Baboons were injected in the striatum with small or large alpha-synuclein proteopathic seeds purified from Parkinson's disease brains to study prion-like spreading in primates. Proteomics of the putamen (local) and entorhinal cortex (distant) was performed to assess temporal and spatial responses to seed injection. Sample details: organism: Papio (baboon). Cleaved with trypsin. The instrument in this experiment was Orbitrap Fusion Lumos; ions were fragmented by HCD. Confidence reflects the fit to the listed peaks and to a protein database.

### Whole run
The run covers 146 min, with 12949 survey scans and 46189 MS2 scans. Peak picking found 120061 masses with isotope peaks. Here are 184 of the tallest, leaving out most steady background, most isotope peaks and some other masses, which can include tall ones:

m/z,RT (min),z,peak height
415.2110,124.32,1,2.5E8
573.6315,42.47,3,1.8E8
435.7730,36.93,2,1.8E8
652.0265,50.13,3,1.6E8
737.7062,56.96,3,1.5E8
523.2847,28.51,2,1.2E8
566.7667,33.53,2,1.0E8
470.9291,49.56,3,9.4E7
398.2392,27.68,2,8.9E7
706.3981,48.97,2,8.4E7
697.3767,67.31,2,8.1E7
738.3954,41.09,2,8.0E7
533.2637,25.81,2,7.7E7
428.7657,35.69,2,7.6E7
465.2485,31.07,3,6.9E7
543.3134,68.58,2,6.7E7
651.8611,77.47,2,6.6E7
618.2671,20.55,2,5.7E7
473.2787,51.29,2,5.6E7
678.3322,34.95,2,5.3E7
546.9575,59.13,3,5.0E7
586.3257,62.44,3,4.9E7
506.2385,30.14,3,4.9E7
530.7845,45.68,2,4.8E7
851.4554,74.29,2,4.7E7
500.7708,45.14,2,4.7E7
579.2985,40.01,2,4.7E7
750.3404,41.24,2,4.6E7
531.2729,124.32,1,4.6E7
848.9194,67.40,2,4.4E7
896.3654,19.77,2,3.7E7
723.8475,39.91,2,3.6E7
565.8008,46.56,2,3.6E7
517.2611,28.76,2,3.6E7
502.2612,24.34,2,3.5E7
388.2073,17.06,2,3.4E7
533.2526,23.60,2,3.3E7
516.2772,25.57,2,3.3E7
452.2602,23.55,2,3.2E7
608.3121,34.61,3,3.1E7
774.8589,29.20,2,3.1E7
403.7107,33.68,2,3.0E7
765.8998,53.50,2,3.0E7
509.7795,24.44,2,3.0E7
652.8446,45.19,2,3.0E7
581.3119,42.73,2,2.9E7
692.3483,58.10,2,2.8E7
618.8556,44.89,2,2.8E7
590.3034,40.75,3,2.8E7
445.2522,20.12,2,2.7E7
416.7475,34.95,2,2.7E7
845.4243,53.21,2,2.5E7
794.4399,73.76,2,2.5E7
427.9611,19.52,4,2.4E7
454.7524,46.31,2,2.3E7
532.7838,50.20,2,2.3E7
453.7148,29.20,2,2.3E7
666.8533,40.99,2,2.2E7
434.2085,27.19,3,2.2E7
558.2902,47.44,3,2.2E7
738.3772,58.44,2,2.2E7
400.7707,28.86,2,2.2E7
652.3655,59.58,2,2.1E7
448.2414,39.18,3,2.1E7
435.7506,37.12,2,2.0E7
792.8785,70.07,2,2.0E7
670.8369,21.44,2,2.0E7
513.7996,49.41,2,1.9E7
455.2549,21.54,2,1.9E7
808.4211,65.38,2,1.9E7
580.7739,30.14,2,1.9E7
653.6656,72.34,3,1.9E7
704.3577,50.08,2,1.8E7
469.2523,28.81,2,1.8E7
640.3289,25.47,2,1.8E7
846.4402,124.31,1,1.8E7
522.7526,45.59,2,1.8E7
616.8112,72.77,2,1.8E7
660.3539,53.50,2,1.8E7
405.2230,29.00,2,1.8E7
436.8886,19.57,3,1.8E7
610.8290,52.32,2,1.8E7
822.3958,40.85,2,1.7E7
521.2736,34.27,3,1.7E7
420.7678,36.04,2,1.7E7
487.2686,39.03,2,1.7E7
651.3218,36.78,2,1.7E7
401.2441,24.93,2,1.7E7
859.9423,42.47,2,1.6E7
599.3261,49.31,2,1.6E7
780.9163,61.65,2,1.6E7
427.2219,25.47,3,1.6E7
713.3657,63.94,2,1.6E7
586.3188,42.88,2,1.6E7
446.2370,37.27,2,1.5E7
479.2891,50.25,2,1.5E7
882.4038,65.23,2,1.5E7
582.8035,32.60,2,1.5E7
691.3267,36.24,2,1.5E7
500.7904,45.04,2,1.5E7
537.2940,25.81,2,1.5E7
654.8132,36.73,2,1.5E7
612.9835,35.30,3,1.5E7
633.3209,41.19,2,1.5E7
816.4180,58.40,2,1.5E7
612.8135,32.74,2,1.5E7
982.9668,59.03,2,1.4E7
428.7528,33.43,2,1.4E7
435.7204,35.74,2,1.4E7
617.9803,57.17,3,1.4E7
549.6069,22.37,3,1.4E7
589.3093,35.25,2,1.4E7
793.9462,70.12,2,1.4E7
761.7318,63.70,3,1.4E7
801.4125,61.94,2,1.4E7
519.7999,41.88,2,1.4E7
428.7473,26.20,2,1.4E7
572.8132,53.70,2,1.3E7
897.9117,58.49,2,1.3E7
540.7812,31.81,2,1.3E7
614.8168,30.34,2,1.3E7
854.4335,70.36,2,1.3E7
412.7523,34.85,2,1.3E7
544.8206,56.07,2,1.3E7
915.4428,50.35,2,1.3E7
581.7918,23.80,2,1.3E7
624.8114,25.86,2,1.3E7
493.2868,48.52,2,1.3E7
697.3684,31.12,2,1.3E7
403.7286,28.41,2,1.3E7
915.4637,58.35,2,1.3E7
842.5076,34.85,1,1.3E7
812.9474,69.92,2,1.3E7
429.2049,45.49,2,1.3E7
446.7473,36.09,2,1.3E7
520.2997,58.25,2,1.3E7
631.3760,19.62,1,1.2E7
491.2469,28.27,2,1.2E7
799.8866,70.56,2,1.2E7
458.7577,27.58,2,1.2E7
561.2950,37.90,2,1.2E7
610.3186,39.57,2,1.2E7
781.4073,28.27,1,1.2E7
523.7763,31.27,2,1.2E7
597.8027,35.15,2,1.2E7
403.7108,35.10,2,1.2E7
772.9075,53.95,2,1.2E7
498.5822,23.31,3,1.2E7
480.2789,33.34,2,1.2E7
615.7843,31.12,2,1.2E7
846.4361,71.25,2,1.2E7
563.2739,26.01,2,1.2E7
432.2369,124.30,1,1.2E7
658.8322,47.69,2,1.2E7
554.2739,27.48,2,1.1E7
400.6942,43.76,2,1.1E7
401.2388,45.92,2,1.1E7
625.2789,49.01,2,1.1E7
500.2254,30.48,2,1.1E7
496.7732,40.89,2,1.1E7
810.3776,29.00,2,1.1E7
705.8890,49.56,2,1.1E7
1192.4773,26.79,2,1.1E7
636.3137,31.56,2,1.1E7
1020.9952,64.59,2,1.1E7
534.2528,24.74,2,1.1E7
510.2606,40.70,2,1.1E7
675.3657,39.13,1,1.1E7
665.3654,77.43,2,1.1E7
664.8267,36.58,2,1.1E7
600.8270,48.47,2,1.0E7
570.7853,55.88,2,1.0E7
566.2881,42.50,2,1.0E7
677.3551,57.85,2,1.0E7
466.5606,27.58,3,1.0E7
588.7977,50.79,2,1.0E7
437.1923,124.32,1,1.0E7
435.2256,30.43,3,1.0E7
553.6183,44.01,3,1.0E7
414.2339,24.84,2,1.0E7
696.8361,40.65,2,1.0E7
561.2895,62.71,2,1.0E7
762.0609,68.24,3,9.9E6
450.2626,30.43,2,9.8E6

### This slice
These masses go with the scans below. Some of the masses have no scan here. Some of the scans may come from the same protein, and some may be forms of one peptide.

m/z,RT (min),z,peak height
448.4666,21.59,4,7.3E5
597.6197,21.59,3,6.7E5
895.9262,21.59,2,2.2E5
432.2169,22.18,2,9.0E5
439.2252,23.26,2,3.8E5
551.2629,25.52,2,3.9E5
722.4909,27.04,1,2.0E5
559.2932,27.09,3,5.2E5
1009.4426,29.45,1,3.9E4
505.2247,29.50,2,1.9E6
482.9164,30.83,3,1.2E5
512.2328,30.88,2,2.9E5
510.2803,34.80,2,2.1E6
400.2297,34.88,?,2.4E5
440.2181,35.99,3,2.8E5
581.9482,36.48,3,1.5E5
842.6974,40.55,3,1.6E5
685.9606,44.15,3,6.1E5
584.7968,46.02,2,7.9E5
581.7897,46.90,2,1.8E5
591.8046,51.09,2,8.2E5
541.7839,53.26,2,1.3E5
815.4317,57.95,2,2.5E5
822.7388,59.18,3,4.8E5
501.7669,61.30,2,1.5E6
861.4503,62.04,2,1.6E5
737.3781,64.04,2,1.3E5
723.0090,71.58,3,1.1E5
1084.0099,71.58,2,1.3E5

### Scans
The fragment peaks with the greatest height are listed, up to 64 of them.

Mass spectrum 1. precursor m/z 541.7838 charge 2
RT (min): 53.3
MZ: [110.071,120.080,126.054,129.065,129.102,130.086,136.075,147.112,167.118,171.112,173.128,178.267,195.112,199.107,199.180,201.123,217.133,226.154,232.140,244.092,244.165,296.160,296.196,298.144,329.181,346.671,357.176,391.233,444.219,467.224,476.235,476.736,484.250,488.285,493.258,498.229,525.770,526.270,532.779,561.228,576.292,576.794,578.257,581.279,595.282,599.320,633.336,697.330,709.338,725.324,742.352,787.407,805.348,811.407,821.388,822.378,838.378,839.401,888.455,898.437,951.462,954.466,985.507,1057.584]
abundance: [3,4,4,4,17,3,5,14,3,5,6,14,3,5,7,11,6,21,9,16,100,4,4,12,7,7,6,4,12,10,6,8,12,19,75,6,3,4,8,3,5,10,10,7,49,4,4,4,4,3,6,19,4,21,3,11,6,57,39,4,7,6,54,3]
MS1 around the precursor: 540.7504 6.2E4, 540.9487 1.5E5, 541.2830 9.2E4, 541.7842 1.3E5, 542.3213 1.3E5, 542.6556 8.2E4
Peptide call: PPTGNQPFPK
Confidence in the match: confident
From: Clathrin heavy chain (CLTC, A0A096P4W8, Papio anubis)
Peak identities: 120.080 -> immonium F | 129.102 -> y1-H2O | 130.086 -> y1-NH3 | 147.112 -> y1 | 167.118 -> a2 | 171.112 -> int(PT-CO) | 195.112 -> b2 | 199.107 -> int(PT) | 226.154 -> y2-H2O | 244.165 -> y2 | 296.160 -> b3 | 391.233 -> y3 | 467.224 -> b5 | 484.250 -> y9-H2O++ | 488.285 -> y4 | 493.258 -> y9++ | 498.229 -> int(PTGNQ) | 532.779 -> prec-H2O++ | 578.257 -> b6-NH3 | 595.282 -> b6 | 599.320 -> y5-NH3 | 787.407 -> y7 | 811.407 -> a8 | 821.388 -> b8-H2O | 822.378 -> b8-NH3 | 839.401 -> b8 | 888.455 -> y8 | 985.507 -> y9

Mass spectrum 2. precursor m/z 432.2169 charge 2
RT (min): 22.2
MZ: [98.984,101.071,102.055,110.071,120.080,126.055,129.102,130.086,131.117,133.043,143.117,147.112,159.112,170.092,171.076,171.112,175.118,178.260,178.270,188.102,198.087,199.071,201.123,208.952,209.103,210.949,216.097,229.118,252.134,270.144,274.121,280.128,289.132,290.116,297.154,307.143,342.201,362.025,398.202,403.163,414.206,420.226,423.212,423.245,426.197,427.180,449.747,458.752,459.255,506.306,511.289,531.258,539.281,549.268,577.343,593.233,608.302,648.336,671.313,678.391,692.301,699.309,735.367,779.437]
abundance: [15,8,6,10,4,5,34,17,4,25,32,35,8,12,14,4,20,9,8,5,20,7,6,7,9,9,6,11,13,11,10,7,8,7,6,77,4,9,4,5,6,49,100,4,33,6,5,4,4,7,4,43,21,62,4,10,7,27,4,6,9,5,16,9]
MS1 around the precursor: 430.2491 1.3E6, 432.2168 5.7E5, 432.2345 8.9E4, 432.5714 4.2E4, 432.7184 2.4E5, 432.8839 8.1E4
Peptide call: QSVELC[Carbamidomethyl]K
Confidence in the match: confident
From: Clathrin heavy chain (CLTC, A0A096P4W8, Papio anubis)
Peak identities: 101.071 -> a1 | 102.055 -> immonium E | 129.102 -> y1-H2O | 130.086 -> y1-NH3 | 133.043 -> immonium C(cam) | 147.112 -> y1 | 188.102 -> a2 | 198.087 -> b2-H2O | 199.071 -> b2-NH3 | 201.123 -> int(VE-CO) | 216.097 -> b2 | 229.118 -> int(VE) | 274.121 -> int(LC[Carbamidomethyl]) | 289.132 -> y2-H2O | 290.116 -> y2-NH3 | 297.154 -> b3-H2O | 307.143 -> y2 | 342.201 -> int(VEL) | 403.163 -> int(ELC[Carbamidomethyl]) | 420.226 -> y3 | 423.212 -> prec-H2O++ | 426.197 -> b4-H2O | 427.180 -> b4-NH3 | 531.258 -> y4-H2O | 539.281 -> b5-H2O | 549.268 -> y4 | 648.336 -> y5 | 699.309 -> b6-H2O | 735.367 -> y6

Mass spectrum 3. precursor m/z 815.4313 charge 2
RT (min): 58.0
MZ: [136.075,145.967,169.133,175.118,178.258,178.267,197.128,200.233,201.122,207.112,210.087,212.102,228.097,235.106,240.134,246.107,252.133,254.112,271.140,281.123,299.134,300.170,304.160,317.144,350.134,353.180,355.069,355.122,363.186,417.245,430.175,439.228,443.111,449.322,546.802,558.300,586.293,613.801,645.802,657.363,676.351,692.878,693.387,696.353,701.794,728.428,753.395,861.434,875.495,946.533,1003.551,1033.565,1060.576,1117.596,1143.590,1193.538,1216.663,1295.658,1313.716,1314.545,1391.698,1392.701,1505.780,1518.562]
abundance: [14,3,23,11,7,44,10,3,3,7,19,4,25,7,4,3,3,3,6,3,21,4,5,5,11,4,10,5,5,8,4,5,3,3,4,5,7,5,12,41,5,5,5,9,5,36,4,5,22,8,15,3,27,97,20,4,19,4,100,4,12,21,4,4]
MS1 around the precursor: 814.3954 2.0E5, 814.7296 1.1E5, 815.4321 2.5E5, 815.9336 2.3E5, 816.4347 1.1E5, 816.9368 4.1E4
Peptide call: GSTAPVGGGAFPTIIER
Confidence in the match: confident
From: Protein disulfide-isomerase A6 (PDIA6, A0A2I3M1I7, Papio anubis)
Peak identities: 169.133 -> int(PV-CO) | 175.118 -> y1 | 197.128 -> int(PV) | 228.097 -> b3-H2O | 246.107 -> b3 | 271.140 -> int(VGGG) | 299.134 -> b4-H2O | 304.160 -> y2 | 317.144 -> b4 | 417.245 -> y3 | 439.228 -> int(PVGGGA) | 657.363 -> y13++ | 692.878 -> y14++ | 728.428 -> y6 | 875.495 -> y7 | 946.533 -> y8 | 1003.551 -> y9 | 1060.576 -> y10 | 1117.596 -> y11 | 1216.663 -> y12 | 1313.716 -> y13

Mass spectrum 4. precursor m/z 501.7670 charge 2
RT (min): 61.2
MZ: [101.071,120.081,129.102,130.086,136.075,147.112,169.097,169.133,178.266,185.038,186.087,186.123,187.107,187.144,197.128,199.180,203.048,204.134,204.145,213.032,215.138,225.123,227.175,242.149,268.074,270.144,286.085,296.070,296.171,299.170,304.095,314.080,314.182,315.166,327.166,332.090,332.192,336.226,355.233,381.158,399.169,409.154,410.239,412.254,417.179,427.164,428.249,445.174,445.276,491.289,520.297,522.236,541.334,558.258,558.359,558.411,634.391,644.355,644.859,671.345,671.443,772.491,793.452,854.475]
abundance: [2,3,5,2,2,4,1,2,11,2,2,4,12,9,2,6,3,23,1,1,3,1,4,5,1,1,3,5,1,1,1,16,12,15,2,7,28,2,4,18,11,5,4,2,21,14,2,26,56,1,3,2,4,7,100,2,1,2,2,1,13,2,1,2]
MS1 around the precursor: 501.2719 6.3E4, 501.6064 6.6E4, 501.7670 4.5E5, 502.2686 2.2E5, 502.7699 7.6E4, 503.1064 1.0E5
Peptide call: C[Pyro-carbamidomethyl]STILLQGK
Confidence in the match: leaning
From: Sodium/potassium-transporting ATPase subunit alpha (ATP1A3, A0A2I3LDI5, Papio anubis), if the peptide is right
Peak identities: 101.071 -> immonium Q | 129.102 -> y1-H2O | 130.086 -> y1-NH3 | 147.112 -> y1 | 186.087 -> int(QG) | 186.123 -> y2-H2O | 187.107 -> y2-NH3 | 187.144 -> int(TI-CO) | 197.128 -> int(TI-H2O) | 199.180 -> int(IL-CO) | 203.048 -> a2 | 204.134 -> y2 | 213.032 -> b2-H2O | 215.138 -> int(TI) | 227.175 -> int(IL) | 242.149 -> int(LQ) | 299.170 -> int(LQG) | 304.095 -> a3 | 314.080 -> b3-H2O | 314.182 -> y3-H2O | 315.166 -> y3-NH3 | 332.090 -> b3 | 332.192 -> y3 | 336.226 -> y6++ | 355.233 -> int(LLQ) | 412.254 -> int(LLQG) | 417.179 -> a4 | 427.164 -> b4-H2O | 428.249 -> y4-NH3 | 445.174 -> b4 | 445.276 -> y4 | 541.334 -> y5-NH3 | 558.258 -> b5 | 558.359 -> y5 | 671.345 -> b6 | 671.443 -> y6 | 772.491 -> y7

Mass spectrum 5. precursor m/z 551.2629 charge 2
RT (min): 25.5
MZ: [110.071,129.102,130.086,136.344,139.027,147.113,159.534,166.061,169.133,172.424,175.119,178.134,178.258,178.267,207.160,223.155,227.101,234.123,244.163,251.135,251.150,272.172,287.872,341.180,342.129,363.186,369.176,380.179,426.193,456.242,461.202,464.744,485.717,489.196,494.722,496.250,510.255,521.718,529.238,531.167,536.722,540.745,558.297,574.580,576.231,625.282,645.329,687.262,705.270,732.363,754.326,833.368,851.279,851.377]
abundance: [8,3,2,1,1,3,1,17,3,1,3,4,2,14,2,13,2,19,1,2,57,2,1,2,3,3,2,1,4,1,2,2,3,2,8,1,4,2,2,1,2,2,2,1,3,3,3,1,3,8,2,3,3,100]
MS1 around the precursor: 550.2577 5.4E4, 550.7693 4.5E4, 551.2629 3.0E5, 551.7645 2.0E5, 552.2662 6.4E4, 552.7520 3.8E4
Peptide call: LHPEDFSEK
Confidence in the match: confident
From: NADH dehydrogenase [ubiquinone] 1 subunit C2 (NDUFC2, A0A096MW31, Papio anubis)
Peak identities: 110.071 -> immonium H | 129.102 -> y1-H2O | 130.086 -> y1-NH3 | 147.113 -> y1 | 223.155 -> a2 | 227.101 -> int(PE) | 251.150 -> b2 | 342.129 -> int(PED) | 363.186 -> y3 | 426.193 -> y7++ | 485.717 -> y8-H2O++ | 489.196 -> int(PEDF) | 494.722 -> y8++ | 510.255 -> y4 | 576.231 -> int(PEDFS) | 625.282 -> y5 | 705.270 -> int(PEDFSE) | 754.326 -> y6 | 833.368 -> y7-H2O | 851.377 -> y7

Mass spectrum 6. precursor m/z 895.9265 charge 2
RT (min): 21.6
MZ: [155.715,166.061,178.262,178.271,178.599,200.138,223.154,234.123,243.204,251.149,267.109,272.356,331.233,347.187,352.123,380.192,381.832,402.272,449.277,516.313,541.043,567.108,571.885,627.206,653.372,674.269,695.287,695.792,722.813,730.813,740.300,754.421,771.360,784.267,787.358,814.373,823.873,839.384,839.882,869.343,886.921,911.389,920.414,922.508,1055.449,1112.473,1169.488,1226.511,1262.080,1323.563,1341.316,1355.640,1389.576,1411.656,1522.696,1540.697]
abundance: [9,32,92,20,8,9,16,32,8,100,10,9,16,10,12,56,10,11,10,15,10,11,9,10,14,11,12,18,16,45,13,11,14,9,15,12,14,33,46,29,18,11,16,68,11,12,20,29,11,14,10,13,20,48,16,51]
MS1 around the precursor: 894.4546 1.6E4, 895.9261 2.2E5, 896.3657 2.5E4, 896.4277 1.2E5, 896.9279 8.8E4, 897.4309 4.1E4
Peptide call: IHEGC[Carbamidomethyl]E[Methyl]EPATHNALAK
Confidence in the match: fairly confident
From: Clathrin heavy chain (CLTC, A0A096P4W8, Papio anubis)
Peak identities: 200.138 -> y2-H2O | 223.154 -> a2 | 251.149 -> b2 | 267.109 -> int(HE) | 331.233 -> y3 | 380.192 -> b3 | 402.272 -> y4 | 516.313 -> y5 | 653.372 -> y6 | 695.287 -> b12++ | 695.792 -> b12++ isotope | 730.813 -> b13++ | 740.300 -> b6 | 754.421 -> y7 | 787.358 -> b14++ | 839.384 -> y15++ | 839.882 -> y15++ isotope | 869.343 -> b7 | 886.921 -> prec-H2O++ | 922.508 -> y9 | 1389.576 -> b12 | 1411.656 -> y13 | 1522.696 -> y14-H2O | 1540.697 -> y14

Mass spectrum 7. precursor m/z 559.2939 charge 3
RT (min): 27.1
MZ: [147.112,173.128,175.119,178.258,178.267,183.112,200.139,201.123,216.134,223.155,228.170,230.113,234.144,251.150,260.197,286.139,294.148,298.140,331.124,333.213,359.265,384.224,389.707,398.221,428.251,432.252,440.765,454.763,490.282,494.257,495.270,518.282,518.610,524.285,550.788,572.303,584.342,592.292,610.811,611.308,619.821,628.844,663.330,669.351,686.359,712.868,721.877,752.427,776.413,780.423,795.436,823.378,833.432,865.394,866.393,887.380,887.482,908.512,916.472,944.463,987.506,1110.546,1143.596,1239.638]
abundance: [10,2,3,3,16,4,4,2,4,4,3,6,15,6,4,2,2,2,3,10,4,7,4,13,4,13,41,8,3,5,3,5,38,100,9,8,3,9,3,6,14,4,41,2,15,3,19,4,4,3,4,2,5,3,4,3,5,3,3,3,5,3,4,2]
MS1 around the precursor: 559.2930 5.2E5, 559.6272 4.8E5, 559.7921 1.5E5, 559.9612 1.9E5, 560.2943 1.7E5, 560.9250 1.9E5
Peptide call: KADIGVAM[Carbamidomethyl]GIAGSDVSK
Confidence in the match: leaning
From: Sodium/potassium-transporting ATPase subunit alpha (ATP1A3, A0A2I3LDI5, Papio anubis), if the peptide is right
Peak identities: 147.112 -> y1 | 183.112 -> b2-NH3 | 200.139 -> b2 | 216.134 -> y2-H2O | 234.144 -> y2 | 286.139 -> int(DIG) | 298.140 -> b3-NH3 | 331.124 -> int(AGSD) | 333.213 -> y3 | 428.251 -> b4 | 584.342 -> b6 | 592.292 -> y6 | 663.330 -> y7 | 712.868 -> b15-H2O++ | 776.413 -> y8 | 833.432 -> y9

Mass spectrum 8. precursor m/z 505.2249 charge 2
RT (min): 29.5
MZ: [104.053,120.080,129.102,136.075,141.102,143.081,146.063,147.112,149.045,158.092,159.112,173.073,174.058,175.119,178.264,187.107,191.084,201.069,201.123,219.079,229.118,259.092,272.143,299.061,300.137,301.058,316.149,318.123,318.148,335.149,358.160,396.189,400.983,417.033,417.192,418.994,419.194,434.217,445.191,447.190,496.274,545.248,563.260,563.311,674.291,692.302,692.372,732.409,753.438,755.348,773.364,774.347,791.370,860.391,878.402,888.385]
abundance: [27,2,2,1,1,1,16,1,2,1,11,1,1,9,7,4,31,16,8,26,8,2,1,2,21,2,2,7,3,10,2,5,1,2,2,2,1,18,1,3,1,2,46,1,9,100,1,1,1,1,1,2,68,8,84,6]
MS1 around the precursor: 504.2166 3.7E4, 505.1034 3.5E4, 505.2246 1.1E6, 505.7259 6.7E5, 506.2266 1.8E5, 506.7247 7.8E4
Peptide call: MSVEEVC[Carbamidomethyl]R
Confidence in the match: confident
From: Sodium/potassium-transporting ATPase subunit alpha (ATP1A3, A0A2I3LDI5, Papio anubis)
Peak identities: 104.053 -> immonium M | 158.092 -> y1-NH3 | 159.112 -> int(SV-CO) | 175.119 -> y1 | 187.107 -> int(SV) | 191.084 -> a2 | 201.069 -> b2-H2O | 201.123 -> int(VE-CO) | 219.079 -> b2 | 229.118 -> int(VE) | 259.092 -> int(EE) | 300.137 -> b3-H2O | 316.149 -> int(SVE) | 318.123 -> y2-NH3 | 318.148 -> b3 | 335.149 -> y2 | 358.160 -> int(VEE) | 396.189 -> y6++ | 417.192 -> y3-NH3 | 419.194 -> a4 | 434.217 -> y3 | 445.191 -> int(SVEE) | 447.190 -> b4 | 545.248 -> y4-H2O | 563.260 -> y4 | 674.291 -> y5-H2O | 692.302 -> y5 | 773.364 -> y6-H2O | 774.347 -> y6-NH3 | 791.370 -> y6 | 860.391 -> y7-H2O | 878.402 -> y7

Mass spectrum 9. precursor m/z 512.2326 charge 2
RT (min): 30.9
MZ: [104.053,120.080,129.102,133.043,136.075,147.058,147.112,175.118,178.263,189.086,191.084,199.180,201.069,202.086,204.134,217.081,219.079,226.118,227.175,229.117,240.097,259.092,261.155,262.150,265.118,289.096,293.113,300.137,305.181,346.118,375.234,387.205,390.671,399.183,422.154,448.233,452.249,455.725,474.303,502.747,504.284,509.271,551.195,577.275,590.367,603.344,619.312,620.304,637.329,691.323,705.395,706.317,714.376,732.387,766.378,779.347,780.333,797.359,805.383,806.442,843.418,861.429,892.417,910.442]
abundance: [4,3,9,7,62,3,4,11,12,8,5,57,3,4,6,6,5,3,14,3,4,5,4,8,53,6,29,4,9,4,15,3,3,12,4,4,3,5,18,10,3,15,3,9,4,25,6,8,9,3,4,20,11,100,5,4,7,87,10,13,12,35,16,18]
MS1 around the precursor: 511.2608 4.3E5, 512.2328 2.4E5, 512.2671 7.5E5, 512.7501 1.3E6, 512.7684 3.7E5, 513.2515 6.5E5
Peptide call: MSVEEVC[Propionamide]R
Confidence in the match: tentative
From: Sodium/potassium-transporting ATPase subunit alpha (ATP1A3, A0A2I3LDI5, Papio anubis), if the peptide is right
Peak identities: 104.053 -> immonium M | 175.118 -> y1 | 191.084 -> a2 | 201.069 -> b2-H2O | 219.079 -> b2 | 300.137 -> b3-H2O | 448.233 -> y3 | 577.275 -> y4 | 706.317 -> y5 | 805.383 -> y6 | 892.417 -> y7

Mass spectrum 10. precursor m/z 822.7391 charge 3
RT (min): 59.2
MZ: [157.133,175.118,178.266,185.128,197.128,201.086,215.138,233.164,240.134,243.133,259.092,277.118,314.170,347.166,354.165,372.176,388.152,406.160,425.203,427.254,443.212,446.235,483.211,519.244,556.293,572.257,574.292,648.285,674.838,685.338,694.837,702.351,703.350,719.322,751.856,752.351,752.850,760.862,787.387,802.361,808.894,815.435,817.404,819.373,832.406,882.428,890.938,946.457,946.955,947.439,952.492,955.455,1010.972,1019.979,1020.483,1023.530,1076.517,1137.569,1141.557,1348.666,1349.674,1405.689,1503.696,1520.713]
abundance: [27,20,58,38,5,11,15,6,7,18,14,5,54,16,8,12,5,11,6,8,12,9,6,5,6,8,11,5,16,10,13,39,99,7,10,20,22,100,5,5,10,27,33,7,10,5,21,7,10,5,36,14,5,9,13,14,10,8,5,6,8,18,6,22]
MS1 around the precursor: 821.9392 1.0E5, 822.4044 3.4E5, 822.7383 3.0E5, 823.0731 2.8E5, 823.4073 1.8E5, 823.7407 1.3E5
Peptide call: LSELEDFINGPNNAHIQQVGDR
Confidence in the match: confident
From: a variant or close relative of Clathrin heavy chain (CLTC, A0A096P4W8, Papio anubis)
Peak identities: 175.118 -> y1 | 347.166 -> y3 | 354.165 -> int(ELE-H2O) | 372.176 -> int(ELE) | 446.235 -> y4 | 574.292 -> y5 | 674.838 -> y12++ | 694.837 -> y13-NH3++ | 702.351 -> y6 | 703.350 -> y13++ | 751.856 -> y14-NH3++ | 815.435 -> y7 | 946.955 -> b17++ | 952.492 -> y8 | 1023.530 -> y9 | 1137.569 -> y10 | 1348.666 -> y12 | 1349.674 -> y12 isotope | 1405.689 -> y13

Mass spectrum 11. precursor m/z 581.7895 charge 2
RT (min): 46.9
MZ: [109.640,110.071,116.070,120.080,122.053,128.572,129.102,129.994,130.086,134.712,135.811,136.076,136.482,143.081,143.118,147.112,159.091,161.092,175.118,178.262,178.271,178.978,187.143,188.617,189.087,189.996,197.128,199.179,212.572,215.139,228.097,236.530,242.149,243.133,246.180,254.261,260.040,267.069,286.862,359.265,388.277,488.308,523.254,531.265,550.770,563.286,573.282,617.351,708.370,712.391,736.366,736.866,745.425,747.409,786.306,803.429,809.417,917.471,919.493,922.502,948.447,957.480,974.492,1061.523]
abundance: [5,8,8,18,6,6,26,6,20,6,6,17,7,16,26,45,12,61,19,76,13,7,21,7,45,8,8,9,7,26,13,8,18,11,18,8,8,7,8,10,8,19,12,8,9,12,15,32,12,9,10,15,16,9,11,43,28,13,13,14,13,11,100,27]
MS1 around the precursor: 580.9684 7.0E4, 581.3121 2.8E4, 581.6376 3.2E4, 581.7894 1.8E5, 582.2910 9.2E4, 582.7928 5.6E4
Peptide call: TSGNWEELVK
Confidence in the match: confident
From: Clathrin heavy chain (CLTC, A0A096P4W8, Papio anubis)
Peak identities: 129.102 -> y1-H2O | 130.086 -> y1-NH3 | 147.112 -> y1 | 159.091 -> immonium W | 161.092 -> a2 | 189.087 -> b2 | 215.139 -> int(EL-CO) | 228.097 -> b3-H2O | 243.133 -> int(EL) | 246.180 -> y2 | 359.265 -> y3 | 488.308 -> y4 | 531.265 -> y9++ | 617.351 -> y5 | 786.306 -> b7-H2O | 803.429 -> y6 | 917.471 -> y7 | 974.492 -> y8 | 1061.523 -> y9

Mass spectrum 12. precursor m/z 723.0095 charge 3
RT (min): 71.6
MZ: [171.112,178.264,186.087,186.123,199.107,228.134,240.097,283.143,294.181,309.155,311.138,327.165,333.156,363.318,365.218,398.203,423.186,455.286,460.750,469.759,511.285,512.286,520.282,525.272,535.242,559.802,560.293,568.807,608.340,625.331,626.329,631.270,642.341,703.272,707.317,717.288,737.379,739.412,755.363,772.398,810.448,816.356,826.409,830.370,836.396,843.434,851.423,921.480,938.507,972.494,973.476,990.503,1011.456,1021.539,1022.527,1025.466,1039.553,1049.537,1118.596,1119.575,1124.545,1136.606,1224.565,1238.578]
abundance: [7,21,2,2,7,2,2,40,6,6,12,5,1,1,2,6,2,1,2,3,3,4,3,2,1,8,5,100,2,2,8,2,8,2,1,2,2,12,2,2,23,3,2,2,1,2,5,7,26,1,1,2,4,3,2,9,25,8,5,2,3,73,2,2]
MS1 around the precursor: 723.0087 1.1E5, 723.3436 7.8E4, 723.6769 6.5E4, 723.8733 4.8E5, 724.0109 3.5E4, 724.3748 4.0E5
Peptide call: GQC[Carbamidomethyl]DLELIQVC[Carbamidomethyl]NENSLFK
Confidence in the match: fairly confident
From: a variant or close relative of Clathrin heavy chain (CLTC, A0A096P4W8, Papio anubis)
Peak identities: 186.087 -> b2 | 294.181 -> y2 | 608.340 -> y5 | 703.272 -> b6 | 737.379 -> y6 | 816.356 -> b7 | 851.423 -> y7 | 1011.456 -> y8 | 1238.578 -> y10

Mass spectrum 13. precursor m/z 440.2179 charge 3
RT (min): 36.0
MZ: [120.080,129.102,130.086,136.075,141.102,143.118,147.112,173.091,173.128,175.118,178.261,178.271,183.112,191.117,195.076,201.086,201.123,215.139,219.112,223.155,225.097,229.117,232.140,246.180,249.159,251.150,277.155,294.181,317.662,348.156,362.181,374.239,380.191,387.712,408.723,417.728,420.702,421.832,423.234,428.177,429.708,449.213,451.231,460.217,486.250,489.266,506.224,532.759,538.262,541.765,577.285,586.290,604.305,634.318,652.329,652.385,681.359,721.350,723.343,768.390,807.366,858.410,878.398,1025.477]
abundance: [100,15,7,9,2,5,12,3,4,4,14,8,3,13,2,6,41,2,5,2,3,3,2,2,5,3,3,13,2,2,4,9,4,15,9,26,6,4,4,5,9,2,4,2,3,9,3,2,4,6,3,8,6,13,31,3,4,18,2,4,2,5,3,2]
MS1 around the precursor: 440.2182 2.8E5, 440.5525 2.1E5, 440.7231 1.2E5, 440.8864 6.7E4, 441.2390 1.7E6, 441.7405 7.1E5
Peptide call: FAELHSPNEFK
Confidence in the match: confident
From: Cytosolic non-specific dipeptidase (CNDP1, A0A8J8XMP2, Papio anubis)
Peak identities: 120.080 -> immonium F | 129.102 -> y1-H2O | 130.086 -> y1-NH3 | 147.112 -> y1 | 173.091 -> int(AE-CO) | 191.117 -> a2 | 201.086 -> int(AE) | 219.112 -> b2 | 223.155 -> int(LH-CO) | 225.097 -> int(HS) | 251.150 -> int(LH) | 277.155 -> y2-NH3 | 294.181 -> y2 | 317.662 -> y5++ | 348.156 -> b3 | 362.181 -> int(ELH-H2O) | 380.191 -> int(ELH) | 420.702 -> y7-H2O++ | 428.177 -> int(SPNE) | 429.708 -> y7++ | 451.231 -> int(AELH) | 486.250 -> y8++ | 541.765 -> y9-H2O++ | 577.285 -> y10-H2O++ | 586.290 -> y10++ | 634.318 -> y5 | 721.350 -> y6 | 858.410 -> y7

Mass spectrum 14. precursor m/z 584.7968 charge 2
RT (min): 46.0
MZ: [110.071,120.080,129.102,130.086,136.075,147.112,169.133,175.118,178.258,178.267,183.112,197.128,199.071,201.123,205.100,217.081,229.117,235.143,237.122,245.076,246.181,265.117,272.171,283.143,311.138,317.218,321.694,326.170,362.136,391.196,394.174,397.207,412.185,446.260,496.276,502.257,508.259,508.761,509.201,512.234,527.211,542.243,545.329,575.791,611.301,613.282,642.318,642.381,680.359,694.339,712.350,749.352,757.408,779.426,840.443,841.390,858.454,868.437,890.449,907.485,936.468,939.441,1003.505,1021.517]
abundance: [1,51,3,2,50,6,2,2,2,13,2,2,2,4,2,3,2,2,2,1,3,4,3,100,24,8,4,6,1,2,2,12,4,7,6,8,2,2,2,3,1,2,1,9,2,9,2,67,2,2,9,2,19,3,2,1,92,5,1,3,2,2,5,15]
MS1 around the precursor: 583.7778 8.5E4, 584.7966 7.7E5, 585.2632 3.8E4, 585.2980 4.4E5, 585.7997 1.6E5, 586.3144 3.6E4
Peptide call: FYTDPVEAVK
Confidence in the match: confident
From: Succinyl-CoA:3-ketoacid-coenzyme A transferase (A0A096MW68, Papio anubis)
Peak identities: 120.080 -> immonium F | 129.102 -> y1-H2O | 130.086 -> y1-NH3 | 136.075 -> immonium Y | 147.112 -> y1 | 169.133 -> int(PV-CO) | 197.128 -> int(PV) | 199.071 -> int(TD-H2O) | 201.123 -> int(VE-CO) | 217.081 -> int(TD) | 229.117 -> int(VE) | 237.122 -> int(YT-CO) | 246.181 -> y2 | 265.117 -> int(YT) | 283.143 -> a2 | 311.138 -> b2 | 317.218 -> y3 | 321.694 -> y6++ | 326.170 -> int(PVE) | 394.174 -> b3-H2O | 397.207 -> int(PVEA) | 412.185 -> b3 | 446.260 -> y4 | 496.276 -> int(PVEAV) | 502.257 -> y9-H2O++ | 509.201 -> b4-H2O | 527.211 -> b4 | 545.329 -> y5 | 575.791 -> prec-H2O++ | 642.381 -> y6 | 757.408 -> y7 | 840.443 -> y8-H2O | 858.454 -> y8 | 1003.505 -> y9-H2O | 1021.517 -> y9

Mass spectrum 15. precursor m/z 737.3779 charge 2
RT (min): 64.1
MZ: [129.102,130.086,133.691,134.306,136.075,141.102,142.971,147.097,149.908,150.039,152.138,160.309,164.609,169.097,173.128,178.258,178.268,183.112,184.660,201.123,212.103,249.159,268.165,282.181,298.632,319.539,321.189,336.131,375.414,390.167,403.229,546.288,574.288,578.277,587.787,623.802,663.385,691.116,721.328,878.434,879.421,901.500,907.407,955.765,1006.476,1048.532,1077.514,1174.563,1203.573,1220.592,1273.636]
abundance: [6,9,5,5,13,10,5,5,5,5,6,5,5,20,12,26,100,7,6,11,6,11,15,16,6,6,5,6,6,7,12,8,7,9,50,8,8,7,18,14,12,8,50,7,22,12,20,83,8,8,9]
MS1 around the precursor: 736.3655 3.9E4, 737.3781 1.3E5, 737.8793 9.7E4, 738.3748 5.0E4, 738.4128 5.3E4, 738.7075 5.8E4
Peptide call: ISVPAVWC[Carbamidomethyl]TVGRD[Methyl]
Confidence in the match: tentative
Alternative assignments: ISVPAVWC[Carbamidomethyl]TVGR[Methyl]D - doubtful
Same sequence; the site is what is uncertain.
From: N-terminal EF-hand calcium-binding protein 2 (NECAB2, A0A2I3LJM5, Papio anubis)
Peak identities, assuming the first: 141.102 -> int(PA-CO) | 169.097 -> int(PA) | 173.128 -> a2 | 183.112 -> b2-H2O | 201.123 -> b2 | 268.165 -> int(VPA) | 282.181 -> b3-H2O | 587.787 -> y10++ | 721.328 -> y6 | 907.407 -> y7 | 1006.476 -> y8 | 1077.514 -> y9 | 1174.563 -> y10 | 1273.636 -> y11

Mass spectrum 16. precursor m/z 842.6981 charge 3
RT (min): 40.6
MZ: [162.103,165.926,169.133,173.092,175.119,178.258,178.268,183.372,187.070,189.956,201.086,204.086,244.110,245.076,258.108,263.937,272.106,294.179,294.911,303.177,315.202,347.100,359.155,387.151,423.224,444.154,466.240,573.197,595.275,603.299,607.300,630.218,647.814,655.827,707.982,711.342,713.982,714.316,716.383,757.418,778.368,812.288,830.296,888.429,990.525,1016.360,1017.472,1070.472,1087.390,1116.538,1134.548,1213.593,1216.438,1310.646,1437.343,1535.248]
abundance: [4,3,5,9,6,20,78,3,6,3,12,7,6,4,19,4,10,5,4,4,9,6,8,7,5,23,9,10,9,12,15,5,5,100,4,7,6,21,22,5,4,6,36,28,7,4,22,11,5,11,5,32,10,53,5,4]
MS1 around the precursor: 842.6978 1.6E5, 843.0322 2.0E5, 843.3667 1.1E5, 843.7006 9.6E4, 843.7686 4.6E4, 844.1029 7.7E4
Peptide call: unknown

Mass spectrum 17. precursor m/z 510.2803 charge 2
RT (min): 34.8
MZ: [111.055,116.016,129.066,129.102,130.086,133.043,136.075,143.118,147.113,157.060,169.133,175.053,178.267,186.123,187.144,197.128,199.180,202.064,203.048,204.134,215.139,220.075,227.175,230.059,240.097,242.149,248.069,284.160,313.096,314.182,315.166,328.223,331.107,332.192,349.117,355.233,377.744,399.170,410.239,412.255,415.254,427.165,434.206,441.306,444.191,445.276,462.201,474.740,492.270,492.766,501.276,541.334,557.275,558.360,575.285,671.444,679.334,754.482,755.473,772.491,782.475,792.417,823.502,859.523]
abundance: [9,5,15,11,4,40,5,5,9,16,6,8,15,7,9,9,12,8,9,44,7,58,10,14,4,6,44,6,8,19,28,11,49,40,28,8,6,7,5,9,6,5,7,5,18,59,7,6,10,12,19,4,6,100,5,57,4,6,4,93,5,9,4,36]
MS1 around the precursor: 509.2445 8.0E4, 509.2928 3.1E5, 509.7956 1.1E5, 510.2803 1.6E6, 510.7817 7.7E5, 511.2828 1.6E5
Peptide call: C[Carbamidomethyl]STILLQGK
Confidence in the match: confident
From: Sodium/potassium-transporting ATPase subunit alpha (ATP1A3, A0A2I3LDI5, Papio anubis)
Peak identities: 129.102 -> y1-H2O | 130.086 -> y1-NH3 | 133.043 -> a1 | 147.113 -> y1 | 186.123 -> y2-H2O | 187.144 -> int(TI-CO) | 197.128 -> int(TI-H2O) | 199.180 -> int(IL-CO) | 204.134 -> y2 | 215.139 -> int(TI) | 220.075 -> a2 | 227.175 -> int(IL) | 230.059 -> b2-H2O | 242.149 -> int(LQ) | 248.069 -> b2 | 314.182 -> y3-H2O | 315.166 -> y3-NH3 | 328.223 -> int(TIL) | 331.107 -> b3-H2O | 332.192 -> y3 | 349.117 -> b3 | 355.233 -> int(LLQ) | 377.744 -> y7-H2O++ | 412.255 -> int(LLQG) | 415.254 -> int(STIL) | 434.206 -> a4 | 441.306 -> int(TILL) | 444.191 -> b4-H2O | 445.276 -> y4 | 462.201 -> b4 | 501.276 -> prec-H2O++ | 541.334 -> y5-NH3 | 557.275 -> b5-H2O | 558.360 -> y5 | 575.285 -> b5 | 671.444 -> y6 | 754.482 -> y7-H2O | 772.491 -> y7 | 859.523 -> y8

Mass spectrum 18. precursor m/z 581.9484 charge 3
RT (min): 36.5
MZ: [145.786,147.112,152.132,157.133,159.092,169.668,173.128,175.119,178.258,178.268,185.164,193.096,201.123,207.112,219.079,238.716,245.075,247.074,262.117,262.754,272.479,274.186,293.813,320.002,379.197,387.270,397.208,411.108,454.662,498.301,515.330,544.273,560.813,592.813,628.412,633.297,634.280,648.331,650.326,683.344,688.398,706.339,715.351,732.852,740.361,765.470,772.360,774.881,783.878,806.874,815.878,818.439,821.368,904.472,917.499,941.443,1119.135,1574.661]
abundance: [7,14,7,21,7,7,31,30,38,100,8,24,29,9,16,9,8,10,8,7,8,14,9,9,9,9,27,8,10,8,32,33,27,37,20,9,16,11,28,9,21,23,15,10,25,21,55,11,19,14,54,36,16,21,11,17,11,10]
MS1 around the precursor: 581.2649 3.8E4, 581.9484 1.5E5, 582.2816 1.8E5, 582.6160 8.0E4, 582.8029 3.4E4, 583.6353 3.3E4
Peptide call: LSDEDGTNM[Oxidation]HLQLVR
Confidence in the match: confident
From: N-terminal EF-hand calcium-binding protein 2 (NECAB2, A0A2I3LJM5, Papio anubis)
Peak identities: 173.128 -> a2 | 175.119 -> y1 | 201.123 -> b2 | 274.186 -> y2 | 387.270 -> y3 | 498.301 -> y4-NH3 | 515.330 -> y4 | 560.813 -> y10-CH4SO++ | 592.813 -> y10++ | 628.412 -> y5 | 650.326 -> y11++ | 706.339 -> y12-NH3++ | 740.361 -> y13-CH4SO++ | 765.470 -> y6 | 772.360 -> y13++ | 783.878 -> y14-CH4SO++ | 806.874 -> y14-H2O++ | 815.878 -> y14++

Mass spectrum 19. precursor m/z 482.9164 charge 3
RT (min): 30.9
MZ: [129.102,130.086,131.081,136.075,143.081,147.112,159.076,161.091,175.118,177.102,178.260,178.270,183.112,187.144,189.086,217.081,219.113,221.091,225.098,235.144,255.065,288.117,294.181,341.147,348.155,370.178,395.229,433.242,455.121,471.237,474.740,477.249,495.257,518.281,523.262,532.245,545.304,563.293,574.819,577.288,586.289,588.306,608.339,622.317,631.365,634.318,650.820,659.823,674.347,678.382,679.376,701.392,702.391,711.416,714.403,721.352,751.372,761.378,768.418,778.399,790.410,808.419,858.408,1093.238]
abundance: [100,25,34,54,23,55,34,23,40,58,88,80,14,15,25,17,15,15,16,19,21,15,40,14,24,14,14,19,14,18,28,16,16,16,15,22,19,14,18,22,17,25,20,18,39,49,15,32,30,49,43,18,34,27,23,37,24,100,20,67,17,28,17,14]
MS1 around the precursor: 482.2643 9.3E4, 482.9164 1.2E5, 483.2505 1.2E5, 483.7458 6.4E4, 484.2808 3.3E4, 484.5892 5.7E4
Against scan 13, the neutral mass is about 128.10 Da heavier. Shared peaks include scan 13's y1, y2, y5, y6, y7 and y10++.
Peptide call: KFAELHSPNEFK
Confidence in the match: confident
From: Cytosolic non-specific dipeptidase (CNDP1, A0A8J8XMP2, Papio anubis)
Peak identities: 129.102 -> y1-H2O | 130.086 -> y1-NH3 | 147.112 -> y1 | 294.181 -> y2 | 577.288 -> b10++ | 586.289 -> y10++ | 634.318 -> y5 | 650.820 -> b11++ | 659.823 -> y11++ | 721.352 -> y6 | 858.408 -> y7

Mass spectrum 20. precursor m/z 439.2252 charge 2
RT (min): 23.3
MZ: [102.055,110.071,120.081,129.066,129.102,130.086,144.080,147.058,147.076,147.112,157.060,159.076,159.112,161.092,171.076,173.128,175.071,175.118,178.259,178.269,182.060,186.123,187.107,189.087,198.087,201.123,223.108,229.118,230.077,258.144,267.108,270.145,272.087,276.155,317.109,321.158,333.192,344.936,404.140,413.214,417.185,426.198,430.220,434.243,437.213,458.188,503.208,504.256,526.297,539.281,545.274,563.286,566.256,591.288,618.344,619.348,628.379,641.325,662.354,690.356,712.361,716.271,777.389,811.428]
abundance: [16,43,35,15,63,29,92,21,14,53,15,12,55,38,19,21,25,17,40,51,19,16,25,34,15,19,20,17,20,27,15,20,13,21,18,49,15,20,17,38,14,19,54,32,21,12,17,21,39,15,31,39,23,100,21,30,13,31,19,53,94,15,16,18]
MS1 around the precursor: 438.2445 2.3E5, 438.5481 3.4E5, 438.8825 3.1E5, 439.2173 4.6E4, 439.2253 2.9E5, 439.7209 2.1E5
Compared with scan 2, this peptide measures about 14.02 Da heavier. Recurring here: scan 2's y1. Shifted by that mass: scan 2's y2 to 321.158, y3 to 434.243, y4 to 563.286, y5 to 662.354.
Peptide call: QSVELC[Propionamide]K
Confidence in the match: fairly confident
From: Clathrin heavy chain (CLTC, A0A096P4W8, Papio anubis)
Peak identities: 102.055 -> immonium E | 129.102 -> y1-H2O | 130.086 -> y1-NH3 | 147.112 -> y1 | 198.087 -> b2-H2O | 321.158 -> y2 | 426.198 -> b4-H2O | 430.220 -> prec-H2O++ | 434.243 -> y3 | 539.281 -> b5-H2O | 545.274 -> y4-H2O | 563.286 -> y4 | 662.354 -> y5

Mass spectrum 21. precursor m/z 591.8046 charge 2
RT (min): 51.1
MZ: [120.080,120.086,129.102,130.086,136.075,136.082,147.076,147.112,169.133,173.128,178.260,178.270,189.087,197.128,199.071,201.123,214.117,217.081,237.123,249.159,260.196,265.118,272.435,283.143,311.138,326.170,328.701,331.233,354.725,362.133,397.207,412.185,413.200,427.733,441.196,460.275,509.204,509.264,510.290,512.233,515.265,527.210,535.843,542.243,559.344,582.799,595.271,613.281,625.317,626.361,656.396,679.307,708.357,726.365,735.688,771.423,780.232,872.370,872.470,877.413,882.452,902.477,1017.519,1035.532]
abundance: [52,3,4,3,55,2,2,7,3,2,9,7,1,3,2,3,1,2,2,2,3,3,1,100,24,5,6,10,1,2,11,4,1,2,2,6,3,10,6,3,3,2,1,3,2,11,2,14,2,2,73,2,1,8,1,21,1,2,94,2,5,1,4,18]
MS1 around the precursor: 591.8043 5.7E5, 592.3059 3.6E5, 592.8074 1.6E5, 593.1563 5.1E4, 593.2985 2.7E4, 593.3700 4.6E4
Peptide call: no reliable match

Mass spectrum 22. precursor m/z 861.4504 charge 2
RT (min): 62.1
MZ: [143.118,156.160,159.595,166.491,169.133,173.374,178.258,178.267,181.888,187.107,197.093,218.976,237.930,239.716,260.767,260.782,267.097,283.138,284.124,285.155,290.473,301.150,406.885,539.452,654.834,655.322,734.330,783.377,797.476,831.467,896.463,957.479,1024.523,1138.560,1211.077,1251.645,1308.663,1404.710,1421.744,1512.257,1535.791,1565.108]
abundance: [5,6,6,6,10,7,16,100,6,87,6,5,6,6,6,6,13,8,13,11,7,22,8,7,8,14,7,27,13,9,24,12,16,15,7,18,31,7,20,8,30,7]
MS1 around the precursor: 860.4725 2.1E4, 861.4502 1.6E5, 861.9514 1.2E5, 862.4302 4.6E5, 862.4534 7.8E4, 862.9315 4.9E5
Peptide call: FQEHLQLQNLGINPA
Confidence in the match: confident
From: Clathrin heavy chain (CLTC, A0A096P4W8, Papio anubis)
Peak identities: 187.107 -> y2 | 283.138 -> y3-H2O | 284.124 -> y3-NH3 | 285.155 -> int(NLG) | 301.150 -> y3 | 654.834 -> b11++ | 655.322 -> b5 | 783.377 -> b6 | 896.463 -> b7 | 1024.523 -> b8 | 1138.560 -> b9 | 1251.645 -> b10 | 1308.663 -> b11 | 1404.710 -> b12-NH3 | 1421.744 -> b12 | 1535.791 -> b13

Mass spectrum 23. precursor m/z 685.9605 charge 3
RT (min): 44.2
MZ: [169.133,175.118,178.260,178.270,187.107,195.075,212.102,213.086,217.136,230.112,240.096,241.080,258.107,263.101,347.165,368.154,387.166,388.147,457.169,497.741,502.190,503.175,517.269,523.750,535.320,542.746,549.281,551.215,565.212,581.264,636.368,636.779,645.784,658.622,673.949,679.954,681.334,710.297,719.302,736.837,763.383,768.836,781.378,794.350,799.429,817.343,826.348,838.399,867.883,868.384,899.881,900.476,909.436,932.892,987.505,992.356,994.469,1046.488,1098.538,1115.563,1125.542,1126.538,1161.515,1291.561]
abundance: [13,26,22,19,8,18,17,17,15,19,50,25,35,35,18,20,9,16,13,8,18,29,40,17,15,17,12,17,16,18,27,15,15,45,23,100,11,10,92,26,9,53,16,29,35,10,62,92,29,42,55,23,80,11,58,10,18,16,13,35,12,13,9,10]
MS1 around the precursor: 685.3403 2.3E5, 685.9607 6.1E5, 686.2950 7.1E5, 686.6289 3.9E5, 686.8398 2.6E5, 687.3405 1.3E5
Peptide call: QEFDVM[Oxidation]EDHAGTYGLGDR
Confidence in the match: confident
From: Microtubule-associated protein (MAPT, A0A2I3LT85, Papio anubis)
Peak identities: 175.118 -> y1 | 230.112 -> a2 | 240.096 -> b2-H2O | 241.080 -> b2-NH3 | 258.107 -> b2 | 263.101 -> int(FD) | 347.165 -> y3 | 387.166 -> b3-H2O | 388.147 -> b3-NH3 | 502.190 -> b4-H2O | 503.175 -> b4-NH3 | 517.269 -> y5 | 523.750 -> y10++ | 565.212 -> b9-H2O++ | 581.264 -> y11++ | 636.779 -> y12-H2O++ | 645.784 -> y12++ | 679.954 -> prec-H2O+++ | 710.297 -> y13-H2O++ | 719.302 -> y13++ | 736.837 -> y14-CH4SO++ | 768.836 -> y14++ | 781.378 -> y7 | 794.350 -> y15-CH4SO++ | 817.343 -> y15-H2O++ | 826.348 -> y15++ | 838.399 -> y8 | 867.883 -> y16-CH4SO++ | 868.384 -> y16-CH4SO++ isotope | 899.881 -> y16++ | 909.436 -> y9 | 992.356 -> b8-H2O | 1046.488 -> y10 | 1161.515 -> y11
Probable co-eluting peptide: EQQSTYTFQLK, 2+, precursor 686.84. Ions: 535.320 -> y4 | 636.368 -> y5 | 799.429 -> y6 | 900.476 -> y7 | 987.505 -> y8 | 1115.563 -> y9

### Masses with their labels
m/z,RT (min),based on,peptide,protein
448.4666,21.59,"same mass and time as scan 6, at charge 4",IHEGC[Carbamidomethyl]E[Methyl]EPATHNALAK,CLTC
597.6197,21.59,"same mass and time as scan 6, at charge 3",IHEGC[Carbamidomethyl]E[Methyl]EPATHNALAK,CLTC
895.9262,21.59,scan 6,IHEGC[Carbamidomethyl]E[Methyl]EPATHNALAK,CLTC
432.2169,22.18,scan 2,QSVELC[Carbamidomethyl]K,CLTC
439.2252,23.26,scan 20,QSVELC[Propionamide]K,CLTC
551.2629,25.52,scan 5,LHPEDFSEK,NDUFC2
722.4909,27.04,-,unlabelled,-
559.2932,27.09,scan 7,KADIGVAM[Carbamidomethyl]GIAGSDVSK (uncertain),"ATP1A3, if the peptide is right"
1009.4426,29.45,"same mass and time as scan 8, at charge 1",MSVEEVC[Carbamidomethyl]R,ATP1A3
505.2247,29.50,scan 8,MSVEEVC[Carbamidomethyl]R,ATP1A3
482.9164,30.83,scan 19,KFAELHSPNEFK,CNDP1
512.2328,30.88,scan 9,MSVEEVC[Propionamide]R (only a guess),"ATP1A3, if the peptide is right"
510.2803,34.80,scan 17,C[Carbamidomethyl]STILLQGK,ATP1A3
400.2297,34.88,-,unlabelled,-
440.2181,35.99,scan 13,FAELHSPNEFK,CNDP1
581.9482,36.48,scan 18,LSDEDGTNM[Oxidation]HLQLVR,NECAB2
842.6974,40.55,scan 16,unlabelled,-
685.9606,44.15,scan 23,QEFDVM[Oxidation]EDHAGTYGLGDR,MAPT
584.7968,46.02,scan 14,FYTDPVEAVK,Succinyl-CoA:3-ketoacid-coenzyme A transferase (A0A096MW68)
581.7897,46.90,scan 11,TSGNWEELVK,CLTC
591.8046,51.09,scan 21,unlabelled,-
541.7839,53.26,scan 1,PPTGNQPFPK,CLTC
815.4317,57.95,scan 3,GSTAPVGGGAFPTIIER,PDIA6
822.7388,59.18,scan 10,LSELEDFINGPNNAHIQQVGDR,a variant or close relative of CLTC
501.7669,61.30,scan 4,C[Pyro-carbamidomethyl]STILLQGK (uncertain),"ATP1A3, if the peptide is right"
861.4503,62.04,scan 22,FQEHLQLQNLGINPA,CLTC
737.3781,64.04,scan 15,ISVPAVWC[Carbamidomethyl]TVGRD[Methyl] (site uncertain),NECAB2
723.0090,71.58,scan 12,GQC[Carbamidomethyl]DLELIQVC[Carbamidomethyl]NENSLFK,a variant or close relative of CLTC
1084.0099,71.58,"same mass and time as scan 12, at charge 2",GQC[Carbamidomethyl]DLELIQVC[Carbamidomethyl]NENSLFK,a variant or close relative of CLTC

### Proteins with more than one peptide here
- Scans 1, 2, 6, 10, 11, 12, 20 and 22: 7 peptides of Clathrin heavy chain (CLTC, A0A096P4W8, Papio anubis) or of its close relatives.
- Scans 8 and 17: 2 peptides of Sodium/potassium-transporting ATPase subunit alpha (ATP1A3, A0A2I3LDI5, Papio anubis). These scans cover residues 49-56 and 521-529 of its 1026 residues. Scans 4, 7 and 9 may belong here too.
- Scans 13 and 19: 2 peptides of Cytosolic non-specific dipeptidase (CNDP1, A0A8J8XMP2, Papio anubis). These scans cover residues 364-375 of its 475 residues.
- Scans 15 and 18: 2 peptides of N-terminal EF-hand calcium-binding protein 2 (NECAB2, A0A2I3LJM5, Papio anubis). These scans cover residues 275-289 and 374-386 of its 386 residues.